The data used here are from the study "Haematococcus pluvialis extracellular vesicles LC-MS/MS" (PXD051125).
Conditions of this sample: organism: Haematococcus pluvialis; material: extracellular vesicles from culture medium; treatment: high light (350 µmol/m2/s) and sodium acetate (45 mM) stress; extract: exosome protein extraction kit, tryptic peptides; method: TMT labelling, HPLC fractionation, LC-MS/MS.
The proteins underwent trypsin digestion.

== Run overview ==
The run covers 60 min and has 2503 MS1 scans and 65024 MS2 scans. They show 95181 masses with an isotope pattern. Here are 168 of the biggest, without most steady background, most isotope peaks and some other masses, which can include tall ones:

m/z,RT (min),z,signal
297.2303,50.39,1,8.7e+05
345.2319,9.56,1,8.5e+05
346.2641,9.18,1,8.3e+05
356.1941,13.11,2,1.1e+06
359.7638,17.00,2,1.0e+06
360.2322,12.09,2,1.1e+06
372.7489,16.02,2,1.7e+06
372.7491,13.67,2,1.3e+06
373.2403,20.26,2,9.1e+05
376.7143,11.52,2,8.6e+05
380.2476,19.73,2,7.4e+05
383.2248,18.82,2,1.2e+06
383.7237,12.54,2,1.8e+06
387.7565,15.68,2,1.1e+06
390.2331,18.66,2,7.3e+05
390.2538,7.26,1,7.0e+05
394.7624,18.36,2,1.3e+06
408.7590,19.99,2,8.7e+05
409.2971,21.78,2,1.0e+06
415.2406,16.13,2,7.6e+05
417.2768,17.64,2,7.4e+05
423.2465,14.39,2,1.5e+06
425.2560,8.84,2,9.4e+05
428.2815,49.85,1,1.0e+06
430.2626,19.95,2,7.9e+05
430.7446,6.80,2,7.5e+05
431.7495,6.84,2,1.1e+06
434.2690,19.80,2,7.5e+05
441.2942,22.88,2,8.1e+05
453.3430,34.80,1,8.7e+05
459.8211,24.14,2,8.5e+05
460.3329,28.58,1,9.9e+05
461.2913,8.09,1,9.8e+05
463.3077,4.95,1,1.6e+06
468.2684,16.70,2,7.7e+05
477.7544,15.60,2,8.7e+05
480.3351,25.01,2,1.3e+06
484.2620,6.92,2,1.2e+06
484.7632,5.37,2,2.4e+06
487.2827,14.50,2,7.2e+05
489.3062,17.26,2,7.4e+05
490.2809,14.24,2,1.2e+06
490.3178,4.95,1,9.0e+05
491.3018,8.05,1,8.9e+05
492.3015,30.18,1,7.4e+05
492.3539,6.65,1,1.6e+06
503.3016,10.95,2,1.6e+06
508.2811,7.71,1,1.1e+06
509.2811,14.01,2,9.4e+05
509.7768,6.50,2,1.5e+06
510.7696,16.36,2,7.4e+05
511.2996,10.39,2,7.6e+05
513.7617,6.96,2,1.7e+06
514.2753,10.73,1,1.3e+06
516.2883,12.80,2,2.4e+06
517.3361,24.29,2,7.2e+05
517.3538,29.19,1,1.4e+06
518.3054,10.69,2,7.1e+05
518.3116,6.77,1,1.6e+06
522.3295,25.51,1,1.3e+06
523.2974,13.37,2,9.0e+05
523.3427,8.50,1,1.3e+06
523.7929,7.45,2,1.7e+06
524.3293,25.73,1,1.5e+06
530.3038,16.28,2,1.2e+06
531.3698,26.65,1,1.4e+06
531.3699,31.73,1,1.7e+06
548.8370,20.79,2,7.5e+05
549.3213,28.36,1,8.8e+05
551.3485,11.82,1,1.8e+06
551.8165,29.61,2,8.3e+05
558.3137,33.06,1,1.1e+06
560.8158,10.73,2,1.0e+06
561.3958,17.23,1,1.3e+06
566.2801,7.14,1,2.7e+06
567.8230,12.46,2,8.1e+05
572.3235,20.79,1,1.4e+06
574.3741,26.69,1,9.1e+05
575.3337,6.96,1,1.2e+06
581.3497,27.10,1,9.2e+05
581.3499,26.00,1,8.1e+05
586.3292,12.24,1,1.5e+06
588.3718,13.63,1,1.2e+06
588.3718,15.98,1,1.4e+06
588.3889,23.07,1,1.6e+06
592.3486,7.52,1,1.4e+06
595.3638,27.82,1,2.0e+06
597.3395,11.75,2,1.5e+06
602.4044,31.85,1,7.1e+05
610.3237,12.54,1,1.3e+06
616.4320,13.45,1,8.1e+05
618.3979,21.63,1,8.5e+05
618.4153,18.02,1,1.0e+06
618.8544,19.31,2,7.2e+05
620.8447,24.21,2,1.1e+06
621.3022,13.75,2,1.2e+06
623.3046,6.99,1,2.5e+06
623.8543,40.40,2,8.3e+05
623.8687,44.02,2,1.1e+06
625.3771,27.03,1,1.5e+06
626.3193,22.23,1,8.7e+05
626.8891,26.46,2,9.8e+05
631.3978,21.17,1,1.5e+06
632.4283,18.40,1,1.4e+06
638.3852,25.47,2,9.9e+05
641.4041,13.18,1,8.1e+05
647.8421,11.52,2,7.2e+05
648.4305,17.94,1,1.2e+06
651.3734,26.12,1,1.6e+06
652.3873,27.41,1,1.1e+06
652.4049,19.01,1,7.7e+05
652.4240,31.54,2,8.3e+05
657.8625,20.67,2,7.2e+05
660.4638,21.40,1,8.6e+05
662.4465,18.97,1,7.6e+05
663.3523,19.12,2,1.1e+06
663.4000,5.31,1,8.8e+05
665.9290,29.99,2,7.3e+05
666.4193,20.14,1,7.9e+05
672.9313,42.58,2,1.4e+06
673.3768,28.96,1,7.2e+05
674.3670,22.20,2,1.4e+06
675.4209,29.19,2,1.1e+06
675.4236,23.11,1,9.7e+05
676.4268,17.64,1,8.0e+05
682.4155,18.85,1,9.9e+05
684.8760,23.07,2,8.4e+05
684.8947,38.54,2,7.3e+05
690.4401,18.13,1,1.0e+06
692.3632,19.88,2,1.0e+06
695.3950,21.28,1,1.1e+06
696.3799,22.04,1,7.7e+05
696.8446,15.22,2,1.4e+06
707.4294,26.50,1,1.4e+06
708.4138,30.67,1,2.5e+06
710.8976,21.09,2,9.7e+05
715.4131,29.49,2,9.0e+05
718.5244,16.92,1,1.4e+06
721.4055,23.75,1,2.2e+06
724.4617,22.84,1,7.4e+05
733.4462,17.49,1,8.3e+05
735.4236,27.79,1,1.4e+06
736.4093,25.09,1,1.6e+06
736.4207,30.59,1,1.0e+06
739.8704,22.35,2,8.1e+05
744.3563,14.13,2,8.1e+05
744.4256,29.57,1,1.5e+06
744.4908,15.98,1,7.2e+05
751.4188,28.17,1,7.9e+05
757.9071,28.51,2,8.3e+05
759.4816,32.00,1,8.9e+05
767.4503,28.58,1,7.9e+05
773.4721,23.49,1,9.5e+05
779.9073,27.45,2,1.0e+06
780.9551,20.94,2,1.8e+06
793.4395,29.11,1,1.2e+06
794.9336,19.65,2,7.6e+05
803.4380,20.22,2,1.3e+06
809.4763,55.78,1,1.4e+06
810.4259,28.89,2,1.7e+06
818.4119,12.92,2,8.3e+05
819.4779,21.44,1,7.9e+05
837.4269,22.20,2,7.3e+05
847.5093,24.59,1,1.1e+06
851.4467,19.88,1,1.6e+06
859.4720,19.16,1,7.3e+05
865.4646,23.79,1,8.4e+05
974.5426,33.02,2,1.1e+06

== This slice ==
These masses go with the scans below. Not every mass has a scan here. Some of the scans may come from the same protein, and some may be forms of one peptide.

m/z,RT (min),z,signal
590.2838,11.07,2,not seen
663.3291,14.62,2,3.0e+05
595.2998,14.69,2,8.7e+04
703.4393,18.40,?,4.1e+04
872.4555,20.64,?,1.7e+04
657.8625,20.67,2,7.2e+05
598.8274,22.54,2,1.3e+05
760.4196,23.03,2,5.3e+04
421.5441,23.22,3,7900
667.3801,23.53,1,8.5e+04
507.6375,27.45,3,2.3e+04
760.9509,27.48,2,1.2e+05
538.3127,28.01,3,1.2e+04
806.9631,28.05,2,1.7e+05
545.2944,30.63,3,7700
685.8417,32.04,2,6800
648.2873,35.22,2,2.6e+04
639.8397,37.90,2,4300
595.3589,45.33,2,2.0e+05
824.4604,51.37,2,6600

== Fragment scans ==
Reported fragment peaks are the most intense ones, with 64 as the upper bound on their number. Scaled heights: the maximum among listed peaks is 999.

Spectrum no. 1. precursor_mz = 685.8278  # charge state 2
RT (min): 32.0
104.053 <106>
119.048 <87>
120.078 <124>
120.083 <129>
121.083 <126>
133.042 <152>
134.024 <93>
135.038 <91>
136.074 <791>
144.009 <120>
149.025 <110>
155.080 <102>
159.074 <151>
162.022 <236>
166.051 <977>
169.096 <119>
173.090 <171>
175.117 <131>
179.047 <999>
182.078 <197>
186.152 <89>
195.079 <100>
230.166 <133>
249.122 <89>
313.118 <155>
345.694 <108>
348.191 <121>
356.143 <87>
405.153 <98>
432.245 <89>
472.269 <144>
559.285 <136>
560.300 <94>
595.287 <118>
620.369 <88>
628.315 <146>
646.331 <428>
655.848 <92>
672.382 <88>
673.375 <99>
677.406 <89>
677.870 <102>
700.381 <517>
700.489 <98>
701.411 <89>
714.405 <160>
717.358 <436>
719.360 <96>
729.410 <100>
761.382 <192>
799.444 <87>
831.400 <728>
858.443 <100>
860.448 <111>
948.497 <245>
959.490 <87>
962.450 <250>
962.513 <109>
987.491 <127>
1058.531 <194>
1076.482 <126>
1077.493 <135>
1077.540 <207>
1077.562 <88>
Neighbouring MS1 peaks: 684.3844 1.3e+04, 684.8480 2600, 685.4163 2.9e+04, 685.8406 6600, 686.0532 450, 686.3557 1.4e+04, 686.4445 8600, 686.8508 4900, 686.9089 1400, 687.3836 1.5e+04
Assigned peaks:
182.08,y1
559.29,b3
646.33,b4
717.36,b5
831.40,b6
962.45,b7
1076.48,b8
628.32,b4-H2O
104.05,imm. M
136.07,imm. Y
1077.49,b8 isotope
What it could be: {"[TMT6plex]-EAESANMNLY": 0.99}
Source protein: Polyadenylate-binding protein (HaLaN_02092, A0A699YML2, Haematococcus lacustris)

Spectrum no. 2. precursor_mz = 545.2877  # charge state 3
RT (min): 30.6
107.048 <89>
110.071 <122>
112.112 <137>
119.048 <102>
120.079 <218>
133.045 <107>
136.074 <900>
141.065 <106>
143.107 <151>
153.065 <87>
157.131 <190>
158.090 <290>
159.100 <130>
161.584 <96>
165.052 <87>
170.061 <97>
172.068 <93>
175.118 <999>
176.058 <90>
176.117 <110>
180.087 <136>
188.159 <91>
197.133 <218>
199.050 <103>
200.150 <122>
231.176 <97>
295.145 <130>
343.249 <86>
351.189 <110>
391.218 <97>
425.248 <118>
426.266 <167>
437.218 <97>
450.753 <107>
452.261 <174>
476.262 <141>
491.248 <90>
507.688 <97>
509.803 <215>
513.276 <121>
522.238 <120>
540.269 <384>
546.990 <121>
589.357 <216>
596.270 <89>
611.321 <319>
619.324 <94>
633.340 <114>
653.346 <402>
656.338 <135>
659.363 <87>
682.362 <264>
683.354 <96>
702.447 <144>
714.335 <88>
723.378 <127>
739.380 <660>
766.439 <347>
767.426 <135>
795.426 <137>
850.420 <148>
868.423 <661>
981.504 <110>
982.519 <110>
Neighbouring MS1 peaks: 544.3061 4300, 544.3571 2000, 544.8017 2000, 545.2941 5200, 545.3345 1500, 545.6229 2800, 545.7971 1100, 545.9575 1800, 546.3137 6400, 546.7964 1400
Assigned peaks:
175.12,y1
611.32,y5
682.36,y6
739.38,y7
868.42,y8
981.50,y9
540.27,b2
653.35,b3
766.44,b4
158.09,y1-NH3
295.15,y2-NH3
850.42,y8-H2O
110.07,imm. H
136.07,imm. Y
What it could be: {"[TMT6plex]-M[Oxidation]YLLEGAGELHR": 0.99}
Source protein: TF-B3 domain-containing protein (HaLaN_28952, A0A6A0ABN0, Haematococcus lacustris)

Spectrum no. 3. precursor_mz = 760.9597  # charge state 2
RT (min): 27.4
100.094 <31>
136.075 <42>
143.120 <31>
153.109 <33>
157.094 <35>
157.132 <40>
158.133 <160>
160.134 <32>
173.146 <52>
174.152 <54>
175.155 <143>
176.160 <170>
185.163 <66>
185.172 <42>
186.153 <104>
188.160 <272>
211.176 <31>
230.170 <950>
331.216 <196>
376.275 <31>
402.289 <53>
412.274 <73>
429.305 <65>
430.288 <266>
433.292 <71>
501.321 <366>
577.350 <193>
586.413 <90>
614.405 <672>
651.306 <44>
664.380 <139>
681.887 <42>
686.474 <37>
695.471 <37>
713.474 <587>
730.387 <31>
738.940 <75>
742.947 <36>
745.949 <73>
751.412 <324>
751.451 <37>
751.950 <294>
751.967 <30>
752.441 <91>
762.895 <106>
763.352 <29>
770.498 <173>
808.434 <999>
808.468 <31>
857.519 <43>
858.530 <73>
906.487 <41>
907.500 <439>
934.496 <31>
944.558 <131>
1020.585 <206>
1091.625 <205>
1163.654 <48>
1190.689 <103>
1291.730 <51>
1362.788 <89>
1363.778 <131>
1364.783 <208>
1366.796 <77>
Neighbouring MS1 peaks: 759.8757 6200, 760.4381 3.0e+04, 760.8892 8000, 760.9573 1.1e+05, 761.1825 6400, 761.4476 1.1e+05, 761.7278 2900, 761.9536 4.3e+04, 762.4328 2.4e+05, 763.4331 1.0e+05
Assigned peaks:
376.28,y1
433.29,y2
577.35,y4
664.38,y5
751.41,y6
808.43,y7
907.50,y8
1020.59,y9
1091.63,y10
1190.69,y11
331.22,b1
430.29,b2
501.32,b3
614.41,b4
713.47,b5
770.50,b6
857.52,b7
944.56,b8
412.27,b2-H2O
402.29,a2
586.41,a4
751.95,parent-H2O++
752.44,parent-NH3++
230.17,whole tag
What it could be: {"[TMT6plex]-TVALVGSSGSGK[TMT6plex]": 0.99}
Source protein: ATP-binding cassette transporter (HaLaN_22091, A0A6A0A0D3, Haematococcus lacustris)

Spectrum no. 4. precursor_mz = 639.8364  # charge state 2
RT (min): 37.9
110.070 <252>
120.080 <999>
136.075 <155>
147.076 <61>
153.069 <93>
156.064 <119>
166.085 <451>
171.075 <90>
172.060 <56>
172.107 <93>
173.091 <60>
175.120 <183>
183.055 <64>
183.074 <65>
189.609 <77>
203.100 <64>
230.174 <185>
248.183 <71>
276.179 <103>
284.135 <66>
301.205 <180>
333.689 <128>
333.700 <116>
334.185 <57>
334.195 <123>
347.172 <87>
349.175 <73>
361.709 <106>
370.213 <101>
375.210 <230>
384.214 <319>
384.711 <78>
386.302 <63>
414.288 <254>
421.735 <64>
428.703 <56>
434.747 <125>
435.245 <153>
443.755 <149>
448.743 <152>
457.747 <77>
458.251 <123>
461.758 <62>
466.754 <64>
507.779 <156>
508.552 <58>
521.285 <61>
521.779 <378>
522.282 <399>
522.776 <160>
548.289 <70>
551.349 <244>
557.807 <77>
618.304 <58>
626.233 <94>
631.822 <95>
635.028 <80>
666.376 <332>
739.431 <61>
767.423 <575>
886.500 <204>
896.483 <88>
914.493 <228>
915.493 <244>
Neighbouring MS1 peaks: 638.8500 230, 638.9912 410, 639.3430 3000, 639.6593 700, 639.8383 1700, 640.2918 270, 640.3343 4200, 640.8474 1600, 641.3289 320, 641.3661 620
Assigned peaks:
166.09,y1
301.21,b1
414.29,b2
551.35,b3
666.38,b4
333.69,b4++
767.42,b5
384.21,b5++
914.49,b6
457.75,b6++
521.78,b7++
347.17,y3-H2O
375.21,b5-H2O++
896.48,b6-H2O
448.74,b6-H2O++
548.29,b8-H2O++
386.30,a2
739.43,a5
886.50,a6
110.07,imm. H
120.08,imm. F
522.28,b7++ isotope
915.49,b6 isotope
What it could be: {"[TMT6plex]-ALHDTFQAF": 0.99}
Source protein: Polyadenylate-binding protein (HaLaN_02092, A0A699YML2, Haematococcus lacustris)

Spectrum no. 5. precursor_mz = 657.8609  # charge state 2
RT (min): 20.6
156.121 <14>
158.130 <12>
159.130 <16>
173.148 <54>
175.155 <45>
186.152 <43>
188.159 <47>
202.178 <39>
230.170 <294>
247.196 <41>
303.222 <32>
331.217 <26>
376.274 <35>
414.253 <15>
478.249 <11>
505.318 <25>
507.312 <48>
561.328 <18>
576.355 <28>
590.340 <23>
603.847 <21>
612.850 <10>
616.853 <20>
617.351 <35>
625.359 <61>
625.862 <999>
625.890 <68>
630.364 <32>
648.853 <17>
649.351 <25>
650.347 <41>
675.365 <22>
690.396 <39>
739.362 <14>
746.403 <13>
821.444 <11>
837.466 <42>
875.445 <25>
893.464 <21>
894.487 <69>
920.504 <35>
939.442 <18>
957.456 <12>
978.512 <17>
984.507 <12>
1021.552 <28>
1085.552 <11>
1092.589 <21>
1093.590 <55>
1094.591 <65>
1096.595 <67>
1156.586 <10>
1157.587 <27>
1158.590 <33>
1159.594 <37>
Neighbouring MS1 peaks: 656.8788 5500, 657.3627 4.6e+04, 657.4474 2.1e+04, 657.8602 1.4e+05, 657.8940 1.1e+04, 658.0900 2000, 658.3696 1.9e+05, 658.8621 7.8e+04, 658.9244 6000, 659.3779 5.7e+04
Assigned peaks:
376.27,y1
505.32,y2
576.36,y3
690.40,y4
837.47,y5
984.51,y6
331.22,b1
478.25,b2
739.36,b4
939.44,b6
920.50,y6-CH4SO
414.25,b2-CH4SO
675.37,b4-CH4SO
746.40,b5-CH4SO
875.45,b6-CH4SO
303.22,a1
625.86,parent-CH4SO++
648.85,parent-H2O++
649.35,parent-NH3++
230.17,whole tag
What it could be: {"[TMT6plex]-TM[Oxidation]FNAEK[TMT6plex]": 0.90}
Source protein: 40S ribosomal protein S15a (HaLaN_08309, A0A699Z021, Haematococcus lacustris)

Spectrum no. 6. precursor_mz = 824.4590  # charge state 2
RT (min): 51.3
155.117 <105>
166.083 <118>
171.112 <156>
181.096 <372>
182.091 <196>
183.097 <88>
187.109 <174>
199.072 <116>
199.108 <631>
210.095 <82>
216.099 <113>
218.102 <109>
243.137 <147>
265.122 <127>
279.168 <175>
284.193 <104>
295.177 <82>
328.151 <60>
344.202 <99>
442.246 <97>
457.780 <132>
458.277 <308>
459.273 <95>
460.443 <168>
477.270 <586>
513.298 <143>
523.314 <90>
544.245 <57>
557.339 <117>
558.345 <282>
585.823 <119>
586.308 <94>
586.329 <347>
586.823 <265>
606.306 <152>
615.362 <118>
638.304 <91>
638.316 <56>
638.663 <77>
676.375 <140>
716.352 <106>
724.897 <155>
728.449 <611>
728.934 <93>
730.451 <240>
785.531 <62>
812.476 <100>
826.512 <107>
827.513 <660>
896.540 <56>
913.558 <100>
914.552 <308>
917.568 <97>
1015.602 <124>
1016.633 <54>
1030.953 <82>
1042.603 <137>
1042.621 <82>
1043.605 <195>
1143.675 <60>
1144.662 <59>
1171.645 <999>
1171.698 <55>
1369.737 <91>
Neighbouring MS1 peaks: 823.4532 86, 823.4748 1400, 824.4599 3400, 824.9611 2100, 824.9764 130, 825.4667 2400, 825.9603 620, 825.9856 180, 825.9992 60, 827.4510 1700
Assigned peaks:
166.08,y1
279.17,y2
477.27,y4
606.31,y5
459.27,b2
558.35,b3
615.36,b4
728.45,b5
827.51,b6
914.55,b7
1042.60,b8
1171.65,b9
1369.74,b11
716.35,y6-H2O
442.25,b2-NH3
896.54,b7-H2O
171.11,internal GL
181.10,internal PT-H2O
199.11,internal PT
328.15,internal EPT
What it could be: {"[TMT6plex]-TQVGLVSQEPTLF": 0.99}
Source protein: ATP-binding cassette transporter (HaLaN_22091, A0A6A0A0D3, Haematococcus lacustris)

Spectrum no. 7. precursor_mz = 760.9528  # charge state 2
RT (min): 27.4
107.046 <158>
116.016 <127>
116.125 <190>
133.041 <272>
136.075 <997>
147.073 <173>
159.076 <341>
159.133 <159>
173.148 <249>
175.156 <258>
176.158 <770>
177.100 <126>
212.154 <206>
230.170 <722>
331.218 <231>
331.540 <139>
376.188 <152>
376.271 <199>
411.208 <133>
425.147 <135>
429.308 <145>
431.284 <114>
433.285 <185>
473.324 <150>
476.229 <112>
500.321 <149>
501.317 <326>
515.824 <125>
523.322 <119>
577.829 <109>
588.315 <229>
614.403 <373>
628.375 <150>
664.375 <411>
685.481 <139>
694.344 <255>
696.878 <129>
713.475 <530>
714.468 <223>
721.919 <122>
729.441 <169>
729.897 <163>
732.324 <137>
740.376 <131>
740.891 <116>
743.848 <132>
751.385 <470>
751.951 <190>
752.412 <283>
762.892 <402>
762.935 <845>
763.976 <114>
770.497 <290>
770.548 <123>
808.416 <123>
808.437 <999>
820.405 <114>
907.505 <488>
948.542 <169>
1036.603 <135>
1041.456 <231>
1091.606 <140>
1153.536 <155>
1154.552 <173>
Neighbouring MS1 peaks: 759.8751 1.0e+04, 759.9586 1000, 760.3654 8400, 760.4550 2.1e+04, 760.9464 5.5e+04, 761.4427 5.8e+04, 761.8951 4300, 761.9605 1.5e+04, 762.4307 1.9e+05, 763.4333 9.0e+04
Same precursor as scan 3 and at about the same time. The peaks in common include that scan's b4, b5, b6, y1, y5, y7, y8 and y10.
Assigned peaks:
376.27,y1
664.38,y5
808.44,y7
907.51,y8
1091.61,y10
331.22,b1
501.32,b3
614.40,b4
713.48,b5
770.50,b6
473.32,a3
685.48,a5
751.95,parent-H2O++
230.17,whole tag
What it could be: {"[TMT6plex]-TVALVGSSGSGK[TMT6plex]": 0.99}
Source protein: ATP-binding cassette transporter (HaLaN_22091, A0A6A0A0D3, Haematococcus lacustris)

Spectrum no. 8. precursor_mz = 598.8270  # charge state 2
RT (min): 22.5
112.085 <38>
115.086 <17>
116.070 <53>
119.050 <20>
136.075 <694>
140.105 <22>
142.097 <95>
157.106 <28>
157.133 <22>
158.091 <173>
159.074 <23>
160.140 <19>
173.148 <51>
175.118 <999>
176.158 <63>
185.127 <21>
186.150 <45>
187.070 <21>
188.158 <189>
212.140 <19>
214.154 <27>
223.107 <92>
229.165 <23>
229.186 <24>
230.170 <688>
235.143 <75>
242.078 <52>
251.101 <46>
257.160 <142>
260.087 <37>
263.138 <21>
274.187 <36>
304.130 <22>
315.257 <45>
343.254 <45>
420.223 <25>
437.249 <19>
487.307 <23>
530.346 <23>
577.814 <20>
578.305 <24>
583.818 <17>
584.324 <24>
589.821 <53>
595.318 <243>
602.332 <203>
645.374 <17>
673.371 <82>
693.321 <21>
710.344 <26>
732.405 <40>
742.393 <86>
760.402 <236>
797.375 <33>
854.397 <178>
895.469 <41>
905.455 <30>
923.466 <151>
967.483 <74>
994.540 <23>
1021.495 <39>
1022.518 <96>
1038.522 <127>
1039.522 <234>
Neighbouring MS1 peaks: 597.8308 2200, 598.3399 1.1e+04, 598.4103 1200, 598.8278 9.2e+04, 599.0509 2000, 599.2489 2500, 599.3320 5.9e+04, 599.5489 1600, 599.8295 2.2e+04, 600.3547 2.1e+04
Assigned peaks:
175.12,y1
274.19,y2
437.25,y3
595.32,y5
710.34,y6
797.38,y7
854.40,y8
343.25,b1
487.31,b3
602.33,b4
673.37,b5
760.40,b6
923.47,b7
157.11,y1-H2O
158.09,y1-NH3
257.16,y2-NH3
420.22,y3-NH3
693.32,y6-NH3
584.32,b4-H2O
742.39,b6-H2O
905.46,b7-H2O
315.26,a1
645.37,a5
732.41,a6
895.47,a7
589.82,parent-H2O++
187.07,internal DA
223.11,internal SY-CO
235.14,internal YV-CO
242.08,internal GSD-H2O
251.10,internal SY
260.09,internal GSD
263.14,internal YV
112.09,imm. R-NH3
136.08,imm. Y
230.17,whole tag
What it could be: {"[TMT6plex]-LGSDASYVR": 0.99}
Source protein: ATP-binding cassette transporter (HaLaN_22091, A0A6A0A0D3, Haematococcus lacustris)

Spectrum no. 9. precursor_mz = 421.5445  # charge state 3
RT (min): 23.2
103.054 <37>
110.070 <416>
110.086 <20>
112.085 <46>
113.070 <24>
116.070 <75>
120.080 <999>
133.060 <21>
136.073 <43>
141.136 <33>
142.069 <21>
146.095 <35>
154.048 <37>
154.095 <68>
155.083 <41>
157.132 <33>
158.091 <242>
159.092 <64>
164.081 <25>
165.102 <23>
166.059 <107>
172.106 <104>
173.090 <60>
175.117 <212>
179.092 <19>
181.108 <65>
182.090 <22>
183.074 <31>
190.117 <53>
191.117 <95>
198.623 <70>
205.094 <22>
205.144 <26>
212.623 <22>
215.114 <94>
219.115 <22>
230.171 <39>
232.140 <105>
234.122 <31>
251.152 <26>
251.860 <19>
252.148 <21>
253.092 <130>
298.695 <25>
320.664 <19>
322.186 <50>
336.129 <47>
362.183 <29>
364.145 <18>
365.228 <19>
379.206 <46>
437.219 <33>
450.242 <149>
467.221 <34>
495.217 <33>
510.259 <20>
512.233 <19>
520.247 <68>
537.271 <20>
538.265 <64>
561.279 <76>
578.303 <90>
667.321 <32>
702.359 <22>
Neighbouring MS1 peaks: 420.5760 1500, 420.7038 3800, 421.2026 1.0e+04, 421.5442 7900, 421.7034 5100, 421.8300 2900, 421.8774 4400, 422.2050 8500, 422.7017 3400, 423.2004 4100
Assigned peaks:
175.12,y1
232.14,y2
379.21,y3
450.24,y4
578.30,y5
322.19,b3
437.22,b4
219.12,b4++
538.27,b5
158.09,y1-NH3
215.11,y2-NH3
362.18,y3-NH3
561.28,y5-NH3
520.25,b5-H2O
667.32,b6-H2O
157.13,a2
251.15,internal LH
253.09,internal HD
467.22,internal LHDT
110.07,imm. H
112.09,imm. R-NH3
120.08,imm. F
What it could be: {"ALHDTFQAFGR": 0.99}
Source protein: Polyadenylate-binding protein (HaLaN_02092, A0A699YML2, Haematococcus lacustris)

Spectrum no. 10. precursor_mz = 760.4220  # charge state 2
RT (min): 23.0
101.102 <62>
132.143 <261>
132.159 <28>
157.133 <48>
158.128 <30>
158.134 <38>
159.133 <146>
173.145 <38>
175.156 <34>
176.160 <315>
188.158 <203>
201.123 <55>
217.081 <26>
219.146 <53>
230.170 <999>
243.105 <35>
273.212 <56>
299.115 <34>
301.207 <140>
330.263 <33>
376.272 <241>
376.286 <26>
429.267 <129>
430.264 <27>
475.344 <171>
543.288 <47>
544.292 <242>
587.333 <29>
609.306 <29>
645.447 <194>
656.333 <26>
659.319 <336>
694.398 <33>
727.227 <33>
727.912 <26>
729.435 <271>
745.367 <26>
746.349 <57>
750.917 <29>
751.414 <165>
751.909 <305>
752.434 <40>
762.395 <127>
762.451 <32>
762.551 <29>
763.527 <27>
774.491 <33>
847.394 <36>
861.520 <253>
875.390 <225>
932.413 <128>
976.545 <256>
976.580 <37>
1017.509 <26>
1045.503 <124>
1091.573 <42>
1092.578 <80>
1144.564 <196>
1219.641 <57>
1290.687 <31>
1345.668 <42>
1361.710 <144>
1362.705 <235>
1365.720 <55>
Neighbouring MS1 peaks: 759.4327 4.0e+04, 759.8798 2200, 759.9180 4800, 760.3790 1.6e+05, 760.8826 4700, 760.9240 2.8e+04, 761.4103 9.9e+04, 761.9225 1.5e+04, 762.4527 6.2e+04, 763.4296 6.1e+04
Assigned peaks:
376.27,y1
475.34,y2
645.45,y4
774.49,y5
861.52,y6
976.55,y7
1091.57,y8
1219.64,y9
301.21,b1
429.27,b2
544.29,b3
659.32,b4
746.35,b5
875.39,b6
932.41,b7
1045.50,b8
1144.56,b9
273.21,a1
847.39,a6
1017.51,a8
751.41,parent-H2O++
751.91,parent-NH3++
217.08,internal SE
230.17,whole tag
What it could be: {"[TMT6plex]-AQDDSEGLVK[TMT6plex]": 0.99}
Source protein: Dihydrolipoyl dehydrogenase (HaLaN_24663, A0A699ZVK6, Haematococcus lacustris)

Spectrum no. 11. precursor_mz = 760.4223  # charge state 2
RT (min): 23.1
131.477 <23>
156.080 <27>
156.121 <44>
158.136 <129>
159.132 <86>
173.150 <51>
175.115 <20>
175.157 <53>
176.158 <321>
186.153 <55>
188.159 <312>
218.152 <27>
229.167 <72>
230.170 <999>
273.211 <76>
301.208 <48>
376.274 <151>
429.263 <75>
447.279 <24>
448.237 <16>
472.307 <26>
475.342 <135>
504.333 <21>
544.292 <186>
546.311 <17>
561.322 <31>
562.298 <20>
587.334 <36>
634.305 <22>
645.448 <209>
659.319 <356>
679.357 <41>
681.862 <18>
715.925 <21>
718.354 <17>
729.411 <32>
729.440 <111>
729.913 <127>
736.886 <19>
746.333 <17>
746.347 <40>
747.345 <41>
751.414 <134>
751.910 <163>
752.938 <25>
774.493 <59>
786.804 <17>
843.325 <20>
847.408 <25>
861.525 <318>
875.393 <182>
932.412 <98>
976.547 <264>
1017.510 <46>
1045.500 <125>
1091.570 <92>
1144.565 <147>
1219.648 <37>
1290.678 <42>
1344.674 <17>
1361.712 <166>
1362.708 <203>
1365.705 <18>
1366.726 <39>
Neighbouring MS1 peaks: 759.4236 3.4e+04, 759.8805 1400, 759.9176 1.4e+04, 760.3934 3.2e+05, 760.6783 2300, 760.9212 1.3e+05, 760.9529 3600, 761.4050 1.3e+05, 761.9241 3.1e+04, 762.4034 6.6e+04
Same precursor as scan 10 and at about the same time. Shared peaks include scan 10's y1, y2, y4, y5, y6, y7, y8 and y9.
Assigned peaks:
376.27,y1
475.34,y2
645.45,y4
774.49,y5
861.53,y6
976.55,y7
1091.57,y8
1219.65,y9
301.21,b1
429.26,b2
544.29,b3
659.32,b4
746.35,b5
875.39,b6
932.41,b7
1045.50,b8
1144.57,b9
273.21,a1
718.35,a5
751.41,parent-H2O++
751.91,parent-NH3++
230.17,whole tag
What it could be: {"[TMT6plex]-AQDDSEGLVK[TMT6plex]": 0.99}
Source protein: Dihydrolipoyl dehydrogenase (HaLaN_24663, A0A699ZVK6, Haematococcus lacustris)

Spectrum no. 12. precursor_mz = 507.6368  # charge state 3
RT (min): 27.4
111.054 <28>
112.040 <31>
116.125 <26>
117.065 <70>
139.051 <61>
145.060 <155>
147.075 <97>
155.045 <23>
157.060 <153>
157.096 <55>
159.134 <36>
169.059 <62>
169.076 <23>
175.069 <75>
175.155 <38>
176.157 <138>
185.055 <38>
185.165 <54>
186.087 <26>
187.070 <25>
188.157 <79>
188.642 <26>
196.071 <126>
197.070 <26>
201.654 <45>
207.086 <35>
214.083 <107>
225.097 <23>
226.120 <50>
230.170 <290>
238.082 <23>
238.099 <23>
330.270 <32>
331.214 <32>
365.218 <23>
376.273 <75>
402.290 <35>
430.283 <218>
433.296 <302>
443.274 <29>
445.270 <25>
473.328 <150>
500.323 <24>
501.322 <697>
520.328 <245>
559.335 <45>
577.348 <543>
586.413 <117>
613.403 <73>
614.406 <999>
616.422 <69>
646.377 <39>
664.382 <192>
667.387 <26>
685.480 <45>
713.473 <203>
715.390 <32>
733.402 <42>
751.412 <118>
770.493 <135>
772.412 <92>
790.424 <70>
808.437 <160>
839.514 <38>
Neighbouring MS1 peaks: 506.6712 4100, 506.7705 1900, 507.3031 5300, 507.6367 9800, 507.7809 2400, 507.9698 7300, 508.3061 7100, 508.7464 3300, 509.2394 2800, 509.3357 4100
The same neutral mass as scan 7, at another charge and at about the same time. Shared peaks include scan 7's b1, b3, b4, b5, b6, y1, y5 and y7.
Assigned peaks:
376.27,y1
188.64,y1++
433.30,y2
520.33,y3
577.35,y4
664.38,y5
751.41,y6
808.44,y7
331.21,b1
430.28,b2
501.32,b3
614.41,b4
713.47,b5
770.49,b6
559.34,y4-H2O
646.38,y5-H2O
733.40,y6-H2O
790.42,y7-H2O
839.51,b7-H2O
402.29,a2
473.33,a3
586.41,a4
685.48,a5
117.07,internal GS-CO
145.06,internal GS
147.08,internal SS-CO
157.06,internal SS-H2O
157.10,internal VG
175.07,internal SS
230.17,whole tag
What it could be: {"[TMT6plex]-TVALVGSSGSGK[TMT6plex]": 0.99}
Source protein: ATP-binding cassette transporter (HaLaN_22091, A0A6A0A0D3, Haematococcus lacustris)

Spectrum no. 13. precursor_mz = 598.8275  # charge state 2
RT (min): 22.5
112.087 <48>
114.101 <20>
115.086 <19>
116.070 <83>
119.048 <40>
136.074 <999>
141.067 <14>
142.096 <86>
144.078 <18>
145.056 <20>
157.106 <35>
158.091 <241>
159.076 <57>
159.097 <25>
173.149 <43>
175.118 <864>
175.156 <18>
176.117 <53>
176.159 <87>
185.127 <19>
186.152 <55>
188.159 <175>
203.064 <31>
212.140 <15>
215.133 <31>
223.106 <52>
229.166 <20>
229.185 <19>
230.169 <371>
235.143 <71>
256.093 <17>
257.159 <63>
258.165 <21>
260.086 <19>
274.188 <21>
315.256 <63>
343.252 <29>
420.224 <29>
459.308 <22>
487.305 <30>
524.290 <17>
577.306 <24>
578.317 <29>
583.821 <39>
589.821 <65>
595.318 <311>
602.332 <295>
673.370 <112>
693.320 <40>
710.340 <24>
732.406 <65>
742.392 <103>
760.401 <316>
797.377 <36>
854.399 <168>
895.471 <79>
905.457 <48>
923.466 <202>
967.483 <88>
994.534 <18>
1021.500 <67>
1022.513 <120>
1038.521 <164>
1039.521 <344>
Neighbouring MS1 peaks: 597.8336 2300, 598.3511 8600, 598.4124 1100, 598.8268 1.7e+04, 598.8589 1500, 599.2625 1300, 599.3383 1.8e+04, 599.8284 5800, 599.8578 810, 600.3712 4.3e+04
The same precursor as scan 8 and at about the same time. Shared peaks include scan 8's b6, b7, y1, y2, y5, y6, y7 and y8.
Assigned peaks:
175.12,y1
274.19,y2
595.32,y5
710.34,y6
797.38,y7
854.40,y8
343.25,b1
487.31,b3
602.33,b4
673.37,b5
760.40,b6
923.47,b7
158.09,y1-NH3
257.16,y2-NH3
420.22,y3-NH3
577.31,y5-H2O
693.32,y6-NH3
742.39,b6-H2O
905.46,b7-H2O
315.26,a1
459.31,a3
732.41,a6
895.47,a7
589.82,parent-H2O++
141.07,internal AS-H2O
159.08,internal AS
203.06,internal SD
260.09,internal GSD
112.09,imm. R-NH3
136.07,imm. Y
230.17,whole tag
159.10,y1-NH3 isotope
What it could be: {"[TMT6plex]-LGSDASYVR": 0.99}
Source protein: ATP-binding cassette transporter (HaLaN_22091, A0A6A0A0D3, Haematococcus lacustris)

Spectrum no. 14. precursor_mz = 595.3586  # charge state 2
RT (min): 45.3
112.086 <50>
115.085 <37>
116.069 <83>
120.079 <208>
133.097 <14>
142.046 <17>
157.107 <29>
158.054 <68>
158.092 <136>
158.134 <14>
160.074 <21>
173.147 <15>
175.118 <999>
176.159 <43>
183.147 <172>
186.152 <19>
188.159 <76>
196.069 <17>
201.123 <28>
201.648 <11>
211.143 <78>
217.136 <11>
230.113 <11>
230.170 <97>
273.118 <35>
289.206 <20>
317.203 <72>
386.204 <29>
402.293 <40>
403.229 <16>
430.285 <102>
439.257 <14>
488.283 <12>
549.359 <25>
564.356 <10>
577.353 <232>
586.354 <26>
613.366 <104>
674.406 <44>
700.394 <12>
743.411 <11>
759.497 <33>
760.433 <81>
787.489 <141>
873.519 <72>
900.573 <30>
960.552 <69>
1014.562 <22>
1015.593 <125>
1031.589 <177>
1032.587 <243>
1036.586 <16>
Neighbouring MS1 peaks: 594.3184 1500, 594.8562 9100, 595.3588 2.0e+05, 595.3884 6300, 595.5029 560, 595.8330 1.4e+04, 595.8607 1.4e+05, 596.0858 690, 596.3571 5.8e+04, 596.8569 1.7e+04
Assigned peaks:
175.12,y1
403.23,y3
613.37,y5
760.43,y6
873.52,y7
317.20,b1
430.29,b2
577.35,b3
674.41,b4
787.49,b5
900.57,b6
1015.59,b7
157.11,y1-H2O
158.09,y1-NH3
273.12,y2-NH3
386.20,y3-NH3
743.41,y6-NH3
289.21,a1
402.29,a2
549.36,a3
759.50,a5
586.35,parent-H2O++
183.15,internal PI-CO
211.14,internal PI
439.26,internal PIID
112.09,imm. R-NH3
120.08,imm. F
230.17,whole tag
What it could be: {"[TMT6plex]-SIFPIIDR": 0.99}
Source protein: ATP-binding cassette transporter (HaLaN_22091, A0A6A0A0D3, Haematococcus lacustris)

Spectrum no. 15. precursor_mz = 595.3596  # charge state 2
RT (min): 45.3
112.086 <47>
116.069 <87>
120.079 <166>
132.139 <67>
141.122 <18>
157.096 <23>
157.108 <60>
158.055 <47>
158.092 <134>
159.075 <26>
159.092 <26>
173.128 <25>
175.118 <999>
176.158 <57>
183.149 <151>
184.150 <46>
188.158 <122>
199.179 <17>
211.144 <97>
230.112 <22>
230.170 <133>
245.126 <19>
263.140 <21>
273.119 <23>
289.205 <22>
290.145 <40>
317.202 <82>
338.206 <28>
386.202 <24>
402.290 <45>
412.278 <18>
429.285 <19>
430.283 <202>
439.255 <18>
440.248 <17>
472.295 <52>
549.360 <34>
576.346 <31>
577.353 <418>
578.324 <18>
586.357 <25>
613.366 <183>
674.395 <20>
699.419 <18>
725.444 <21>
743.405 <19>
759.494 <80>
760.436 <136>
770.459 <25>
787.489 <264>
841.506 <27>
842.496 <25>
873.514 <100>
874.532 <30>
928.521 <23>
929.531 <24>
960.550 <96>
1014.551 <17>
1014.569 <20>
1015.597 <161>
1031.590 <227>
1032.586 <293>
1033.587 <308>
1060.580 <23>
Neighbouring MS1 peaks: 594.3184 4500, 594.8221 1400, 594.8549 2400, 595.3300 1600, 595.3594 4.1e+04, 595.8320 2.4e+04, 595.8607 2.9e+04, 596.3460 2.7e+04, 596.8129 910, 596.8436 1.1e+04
Same precursor as scan 14 and at about the same time. Shared peaks include scan 14's b2, b3, b5, b7, y1, y5, y6 and y7.
Assigned peaks:
175.12,y1
290.15,y2
613.37,y5
760.44,y6
873.51,y7
317.20,b1
430.28,b2
577.35,b3
787.49,b5
1015.60,b7
157.11,y1-H2O
158.09,y1-NH3
273.12,y2-NH3
386.20,y3-NH3
743.41,y6-NH3
412.28,b2-H2O
289.21,a1
402.29,a2
549.36,a3
759.49,a5
586.36,parent-H2O++
183.15,internal PI-CO
211.14,internal PI
245.13,internal FP
439.26,internal PIID
112.09,imm. R-NH3
120.08,imm. F
230.17,whole tag
What it could be: {"[TMT6plex]-SIFPIIDR": 0.99}
Source protein: ATP-binding cassette transporter (HaLaN_22091, A0A6A0A0D3, Haematococcus lacustris)

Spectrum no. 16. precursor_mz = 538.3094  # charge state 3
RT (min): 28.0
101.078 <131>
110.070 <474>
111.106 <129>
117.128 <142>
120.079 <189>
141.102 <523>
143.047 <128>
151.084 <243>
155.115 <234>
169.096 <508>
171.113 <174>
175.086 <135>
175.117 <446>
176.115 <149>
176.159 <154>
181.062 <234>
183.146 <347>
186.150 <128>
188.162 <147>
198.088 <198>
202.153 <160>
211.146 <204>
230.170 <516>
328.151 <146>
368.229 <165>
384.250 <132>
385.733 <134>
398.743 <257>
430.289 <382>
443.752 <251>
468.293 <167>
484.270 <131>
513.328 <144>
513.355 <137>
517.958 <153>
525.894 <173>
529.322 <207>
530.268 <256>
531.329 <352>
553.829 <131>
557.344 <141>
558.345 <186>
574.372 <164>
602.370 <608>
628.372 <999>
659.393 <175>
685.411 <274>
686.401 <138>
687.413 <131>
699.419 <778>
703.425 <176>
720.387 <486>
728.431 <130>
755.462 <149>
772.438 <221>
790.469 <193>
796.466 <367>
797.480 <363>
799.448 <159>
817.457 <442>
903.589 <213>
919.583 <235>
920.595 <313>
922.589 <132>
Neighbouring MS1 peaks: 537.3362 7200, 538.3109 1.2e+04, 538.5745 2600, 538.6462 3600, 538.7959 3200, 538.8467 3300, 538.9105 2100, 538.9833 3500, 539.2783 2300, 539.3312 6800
Assigned peaks:
175.12,y1
557.34,y5
628.37,y6
699.42,y7
796.47,y8
398.74,y8++
430.29,b2
531.33,b3
602.37,b4
703.43,b5
817.46,b6
368.23,y3-NH3
468.29,y4-H2O
513.33,b3-H2O
685.41,b5-H2O
799.45,b6-H2O
574.37,a4
230.17,whole tag
What it could be: {"[TMT6plex]-SITATNPAAATPIR": 0.99}
Source protein: Uncharacterized protein (HaLaN_30444, A0A6A0AGP1, Haematococcus lacustris)

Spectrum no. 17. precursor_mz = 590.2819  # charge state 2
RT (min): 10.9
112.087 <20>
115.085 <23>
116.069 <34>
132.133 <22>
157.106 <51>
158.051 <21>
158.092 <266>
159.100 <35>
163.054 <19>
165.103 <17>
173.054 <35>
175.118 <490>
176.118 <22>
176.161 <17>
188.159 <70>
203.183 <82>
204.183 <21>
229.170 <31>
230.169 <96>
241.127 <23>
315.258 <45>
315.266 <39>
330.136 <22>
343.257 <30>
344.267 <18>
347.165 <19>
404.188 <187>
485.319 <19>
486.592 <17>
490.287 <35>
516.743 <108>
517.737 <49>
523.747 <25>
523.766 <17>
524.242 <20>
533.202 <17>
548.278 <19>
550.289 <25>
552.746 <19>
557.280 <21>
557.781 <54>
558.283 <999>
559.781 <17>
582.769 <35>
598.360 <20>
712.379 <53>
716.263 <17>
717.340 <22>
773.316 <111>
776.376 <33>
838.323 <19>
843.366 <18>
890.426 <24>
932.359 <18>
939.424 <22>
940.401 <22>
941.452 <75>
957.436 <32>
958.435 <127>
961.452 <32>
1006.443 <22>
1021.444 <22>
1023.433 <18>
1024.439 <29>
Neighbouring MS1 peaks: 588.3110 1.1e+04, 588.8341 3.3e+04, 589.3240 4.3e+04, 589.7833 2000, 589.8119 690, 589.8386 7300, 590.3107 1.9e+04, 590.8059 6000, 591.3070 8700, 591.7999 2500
Assigned peaks:
175.12,y1
347.17,y3
404.19,y4
343.26,b1
490.29,b2
776.38,b5
890.43,b7
157.11,y1-H2O
158.09,y1-NH3
330.14,y3-NH3
773.32,y8-CH4SO
712.38,b5-CH4SO
941.45,b8-CH4SO
315.26,a1
558.28,parent-CH4SO++
112.09,imm. R-NH3
230.17,whole tag
What it could be: {"[TMT6plex]-LM[Oxidation]GNDGGDR": 0.99}
Source protein: Splicing factor Cactin C-terminal domain-containing protein (HaLaN_00203, A0A699Y649, Haematococcus lacustris)

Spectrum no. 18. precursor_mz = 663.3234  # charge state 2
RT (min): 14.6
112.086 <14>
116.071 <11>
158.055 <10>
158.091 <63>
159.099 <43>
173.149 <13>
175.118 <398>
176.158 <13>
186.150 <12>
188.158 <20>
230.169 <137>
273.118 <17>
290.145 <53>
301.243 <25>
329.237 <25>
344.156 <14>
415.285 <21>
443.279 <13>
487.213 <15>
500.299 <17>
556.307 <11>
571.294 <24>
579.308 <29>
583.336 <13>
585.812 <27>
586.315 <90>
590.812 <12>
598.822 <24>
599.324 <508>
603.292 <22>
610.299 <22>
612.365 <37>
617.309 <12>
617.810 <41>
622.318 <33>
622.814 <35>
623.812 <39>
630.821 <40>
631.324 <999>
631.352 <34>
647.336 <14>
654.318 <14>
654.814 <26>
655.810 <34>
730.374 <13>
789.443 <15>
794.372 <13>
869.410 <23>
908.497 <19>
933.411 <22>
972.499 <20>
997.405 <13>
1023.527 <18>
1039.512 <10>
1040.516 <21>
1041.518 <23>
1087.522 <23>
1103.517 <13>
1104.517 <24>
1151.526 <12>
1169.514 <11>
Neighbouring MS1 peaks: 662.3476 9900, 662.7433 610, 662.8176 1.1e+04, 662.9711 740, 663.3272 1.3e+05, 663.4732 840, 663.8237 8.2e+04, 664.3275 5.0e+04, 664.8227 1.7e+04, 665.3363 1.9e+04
Assigned peaks:
175.12,y1
290.15,y2
997.41,y8
329.24,b1
443.28,b2
500.30,b3
647.34,b4
794.37,b5
1151.53,b8
158.09,y1-NH3
273.12,y2-NH3
933.41,y8-CH4SO
583.34,b4-CH4SO
730.37,b5-CH4SO
972.50,b7-CH4SO
1087.52,b8-CH4SO
301.24,a1
415.29,a2
631.32,parent-CH4SO++
654.32,parent-H2O++
112.09,imm. R-NH3
230.17,whole tag
What it could be: {"[TMT6plex]-VNGM[Oxidation]M[Oxidation]IEDR": 0.99}
Source protein: Polyadenylate-binding protein (HaLaN_02092, A0A699YML2, Haematococcus lacustris)

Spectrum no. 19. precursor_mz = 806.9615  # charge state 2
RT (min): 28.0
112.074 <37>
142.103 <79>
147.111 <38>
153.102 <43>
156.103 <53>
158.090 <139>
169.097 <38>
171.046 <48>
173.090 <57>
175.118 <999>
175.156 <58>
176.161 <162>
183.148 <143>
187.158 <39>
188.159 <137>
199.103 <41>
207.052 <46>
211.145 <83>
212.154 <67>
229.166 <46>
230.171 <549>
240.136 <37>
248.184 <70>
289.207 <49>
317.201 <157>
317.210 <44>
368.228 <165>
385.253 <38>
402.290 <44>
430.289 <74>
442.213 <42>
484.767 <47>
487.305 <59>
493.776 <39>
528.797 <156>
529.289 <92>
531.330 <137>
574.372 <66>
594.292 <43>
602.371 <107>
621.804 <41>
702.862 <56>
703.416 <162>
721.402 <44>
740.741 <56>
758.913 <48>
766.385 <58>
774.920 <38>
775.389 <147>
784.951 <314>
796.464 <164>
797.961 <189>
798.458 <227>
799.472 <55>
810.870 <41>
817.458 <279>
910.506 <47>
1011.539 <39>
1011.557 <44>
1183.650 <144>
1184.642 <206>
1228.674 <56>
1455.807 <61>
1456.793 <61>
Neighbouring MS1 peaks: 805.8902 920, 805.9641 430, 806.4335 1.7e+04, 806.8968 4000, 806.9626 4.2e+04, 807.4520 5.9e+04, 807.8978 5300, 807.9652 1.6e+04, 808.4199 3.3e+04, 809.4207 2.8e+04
The same neutral mass as scan 16, at another charge and at about the same time. The peaks in common include that scan's b2, b3, b4, b5, b6, y1 and y8.
Assigned peaks:
175.12,y1
385.25,y3
796.46,y8
910.51,y9
1011.56,y10
1183.65,y12
317.20,b1
430.29,b2
531.33,b3
602.37,b4
703.42,b5
817.46,b6
1228.67,b11
158.09,y1-NH3
368.23,y3-NH3
289.21,a1
402.29,a2
574.37,a4
797.96,parent-H2O++
798.46,parent-NH3++
169.10,internal PA
173.09,internal TA
183.15,internal PI-CO
211.15,internal PI
230.17,whole tag
What it could be: {"[TMT6plex]-SITATNPAAATPIR": 0.99}
Source protein: Uncharacterized protein (HaLaN_30444, A0A6A0AGP1, Haematococcus lacustris)

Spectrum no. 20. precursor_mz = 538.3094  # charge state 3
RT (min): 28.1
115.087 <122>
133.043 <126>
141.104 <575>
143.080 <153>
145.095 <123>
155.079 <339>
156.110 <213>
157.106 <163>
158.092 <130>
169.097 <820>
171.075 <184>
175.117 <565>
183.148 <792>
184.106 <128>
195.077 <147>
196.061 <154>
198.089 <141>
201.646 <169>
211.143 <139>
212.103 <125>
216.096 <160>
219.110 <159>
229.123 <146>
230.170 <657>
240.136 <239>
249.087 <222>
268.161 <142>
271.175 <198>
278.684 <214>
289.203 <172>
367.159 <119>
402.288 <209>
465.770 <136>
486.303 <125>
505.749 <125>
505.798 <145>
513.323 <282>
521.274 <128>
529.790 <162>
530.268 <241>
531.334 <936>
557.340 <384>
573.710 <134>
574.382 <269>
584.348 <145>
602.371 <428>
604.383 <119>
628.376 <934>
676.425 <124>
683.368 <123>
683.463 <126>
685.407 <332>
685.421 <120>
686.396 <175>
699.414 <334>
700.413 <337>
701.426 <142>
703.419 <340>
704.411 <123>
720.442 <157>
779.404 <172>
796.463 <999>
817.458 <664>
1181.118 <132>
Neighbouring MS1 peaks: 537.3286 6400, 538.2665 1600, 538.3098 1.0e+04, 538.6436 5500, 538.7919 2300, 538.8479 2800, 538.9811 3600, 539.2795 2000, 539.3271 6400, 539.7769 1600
The same precursor as scan 16 and at about the same time. Shared peaks include that scan's b4, b5, b6, y1, y5, y6, y7 and y8.
Assigned peaks:
175.12,y1
486.30,y4
557.34,y5
628.38,y6
699.41,y7
796.46,y8
531.33,b3
602.37,b4
703.42,b5
817.46,b6
158.09,y1-NH3
271.18,y2-NH3
513.32,b3-H2O
685.41,b5-H2O
402.29,a2
115.09,internal AA-CO
143.08,internal AA
169.10,internal PA
183.15,internal PI-CO
184.11,internal NP-CO
198.09,internal TN-H2O
211.14,internal PI
212.10,internal NP
216.10,internal TN
240.14,internal PAA
230.17,whole tag
What it could be: {"[TMT6plex]-SITATNPAAATPIR": 0.99}
Source protein: Uncharacterized protein (HaLaN_30444, A0A6A0AGP1, Haematococcus lacustris)

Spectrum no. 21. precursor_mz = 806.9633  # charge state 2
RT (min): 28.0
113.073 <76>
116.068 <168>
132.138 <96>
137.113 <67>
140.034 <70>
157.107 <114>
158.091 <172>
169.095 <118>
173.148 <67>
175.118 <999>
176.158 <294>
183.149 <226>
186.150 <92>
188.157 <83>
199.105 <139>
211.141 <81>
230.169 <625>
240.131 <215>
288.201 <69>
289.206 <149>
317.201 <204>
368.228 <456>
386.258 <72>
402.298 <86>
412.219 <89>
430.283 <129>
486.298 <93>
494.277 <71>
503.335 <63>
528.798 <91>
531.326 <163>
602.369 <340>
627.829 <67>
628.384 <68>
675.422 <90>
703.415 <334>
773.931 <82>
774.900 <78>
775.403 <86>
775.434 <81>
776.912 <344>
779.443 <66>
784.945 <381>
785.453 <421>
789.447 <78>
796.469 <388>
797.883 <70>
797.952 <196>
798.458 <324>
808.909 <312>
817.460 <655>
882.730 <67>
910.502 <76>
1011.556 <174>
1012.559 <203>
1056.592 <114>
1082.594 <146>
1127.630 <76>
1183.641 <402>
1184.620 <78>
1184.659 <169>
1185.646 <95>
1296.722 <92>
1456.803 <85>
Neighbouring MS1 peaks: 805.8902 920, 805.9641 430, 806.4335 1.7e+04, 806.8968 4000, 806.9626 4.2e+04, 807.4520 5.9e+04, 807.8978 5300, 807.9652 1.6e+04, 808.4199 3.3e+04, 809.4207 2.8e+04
Same precursor as scan 19 and at about the same time. The peaks in common include that scan's b4, b5, b6, y1, y8, y9, y10 and y12.
Assigned peaks:
175.12,y1
288.20,y2
486.30,y4
628.38,y6
796.47,y8
910.50,y9
1011.56,y10
1082.59,y11
1183.64,y12
1296.72,y13
317.20,b1
430.28,b2
531.33,b3
602.37,b4
703.42,b5
817.46,b6
1056.59,b9
1127.63,b10
157.11,y1-H2O
158.09,y1-NH3
368.23,y3-NH3
779.44,y8-NH3
289.21,a1
402.30,a2
503.34,a3
675.42,a5
797.95,parent-H2O++
798.46,parent-NH3++
169.10,internal PA
183.15,internal PI-CO
199.11,internal TP
211.14,internal PI
412.22,internal PAAAT
230.17,whole tag
1012.56,y10 isotope
What it could be: {"[TMT6plex]-SITATNPAAATPIR": 0.99}
Source protein: Uncharacterized protein (HaLaN_30444, A0A6A0AGP1, Haematococcus lacustris)

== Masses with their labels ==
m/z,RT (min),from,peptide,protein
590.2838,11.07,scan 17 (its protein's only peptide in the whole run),[TMT6plex]-LM[Oxidation]GNDGGDR,Splicing factor Cactin C-terminal domain-containing protein (A0A699Y649) (rests on one peptide)
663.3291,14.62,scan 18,[TMT6plex]-VNGM[Oxidation]M[Oxidation]IEDR,Polyadenylate-binding protein (A0A699YML2)
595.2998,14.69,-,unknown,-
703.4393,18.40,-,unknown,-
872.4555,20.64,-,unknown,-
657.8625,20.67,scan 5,[TMT6plex]-TM[Oxidation]FNAEK[TMT6plex],40S ribosomal protein S15a (A0A699Z021)
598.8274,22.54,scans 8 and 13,[TMT6plex]-LGSDASYVR,ATP-binding cassette transporter (A0A6A0A0D3)
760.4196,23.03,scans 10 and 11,[TMT6plex]-AQDDSEGLVK[TMT6plex],Dihydrolipoyl dehydrogenase (A0A699ZVK6)
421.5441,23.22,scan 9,ALHDTFQAFGR,Polyadenylate-binding protein (A0A699YML2)
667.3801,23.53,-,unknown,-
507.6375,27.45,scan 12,[TMT6plex]-TVALVGSSGSGK[TMT6plex],ATP-binding cassette transporter (A0A6A0A0D3)
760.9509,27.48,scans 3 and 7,[TMT6plex]-TVALVGSSGSGK[TMT6plex],ATP-binding cassette transporter (A0A6A0A0D3)
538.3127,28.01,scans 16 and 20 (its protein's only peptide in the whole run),[TMT6plex]-SITATNPAAATPIR,Uncharacterized protein (A0A6A0AGP1) (rests on one peptide)
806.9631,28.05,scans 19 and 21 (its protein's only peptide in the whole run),[TMT6plex]-SITATNPAAATPIR,Uncharacterized protein (A0A6A0AGP1) (rests on one peptide)
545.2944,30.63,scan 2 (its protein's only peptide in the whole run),[TMT6plex]-M[Oxidation]YLLEGAGELHR,TF-B3 domain-containing protein (A0A6A0ABN0) (rests on one peptide)
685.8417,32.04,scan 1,[TMT6plex]-EAESANMNLY,Polyadenylate-binding protein (A0A699YML2)
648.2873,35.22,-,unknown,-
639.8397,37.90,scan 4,[TMT6plex]-ALHDTFQAF,Polyadenylate-binding protein (A0A699YML2)
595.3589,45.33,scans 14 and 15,[TMT6plex]-SIFPIIDR,ATP-binding cassette transporter (A0A6A0A0D3)
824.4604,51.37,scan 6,[TMT6plex]-TQVGLVSQEPTLF,ATP-binding cassette transporter (A0A6A0A0D3)

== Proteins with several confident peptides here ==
- Scans 1, 4, 9 and 18: 4 peptides of Polyadenylate-binding protein (HaLaN_02092, A0A699YML2, Haematococcus lacustris). These scans cover residues 125-135, 170-178 and 296-305 of its 609 residues.
- Scans 3, 6, 7, 8, 12, 13, 14 and 15: 4 peptides of ATP-binding cassette transporter (HaLaN_22091, A0A6A0A0D3, Haematococcus lacustris). These scans cover residues 284-295, 330-342, 650-658 and 798-805 of its 1056 residues.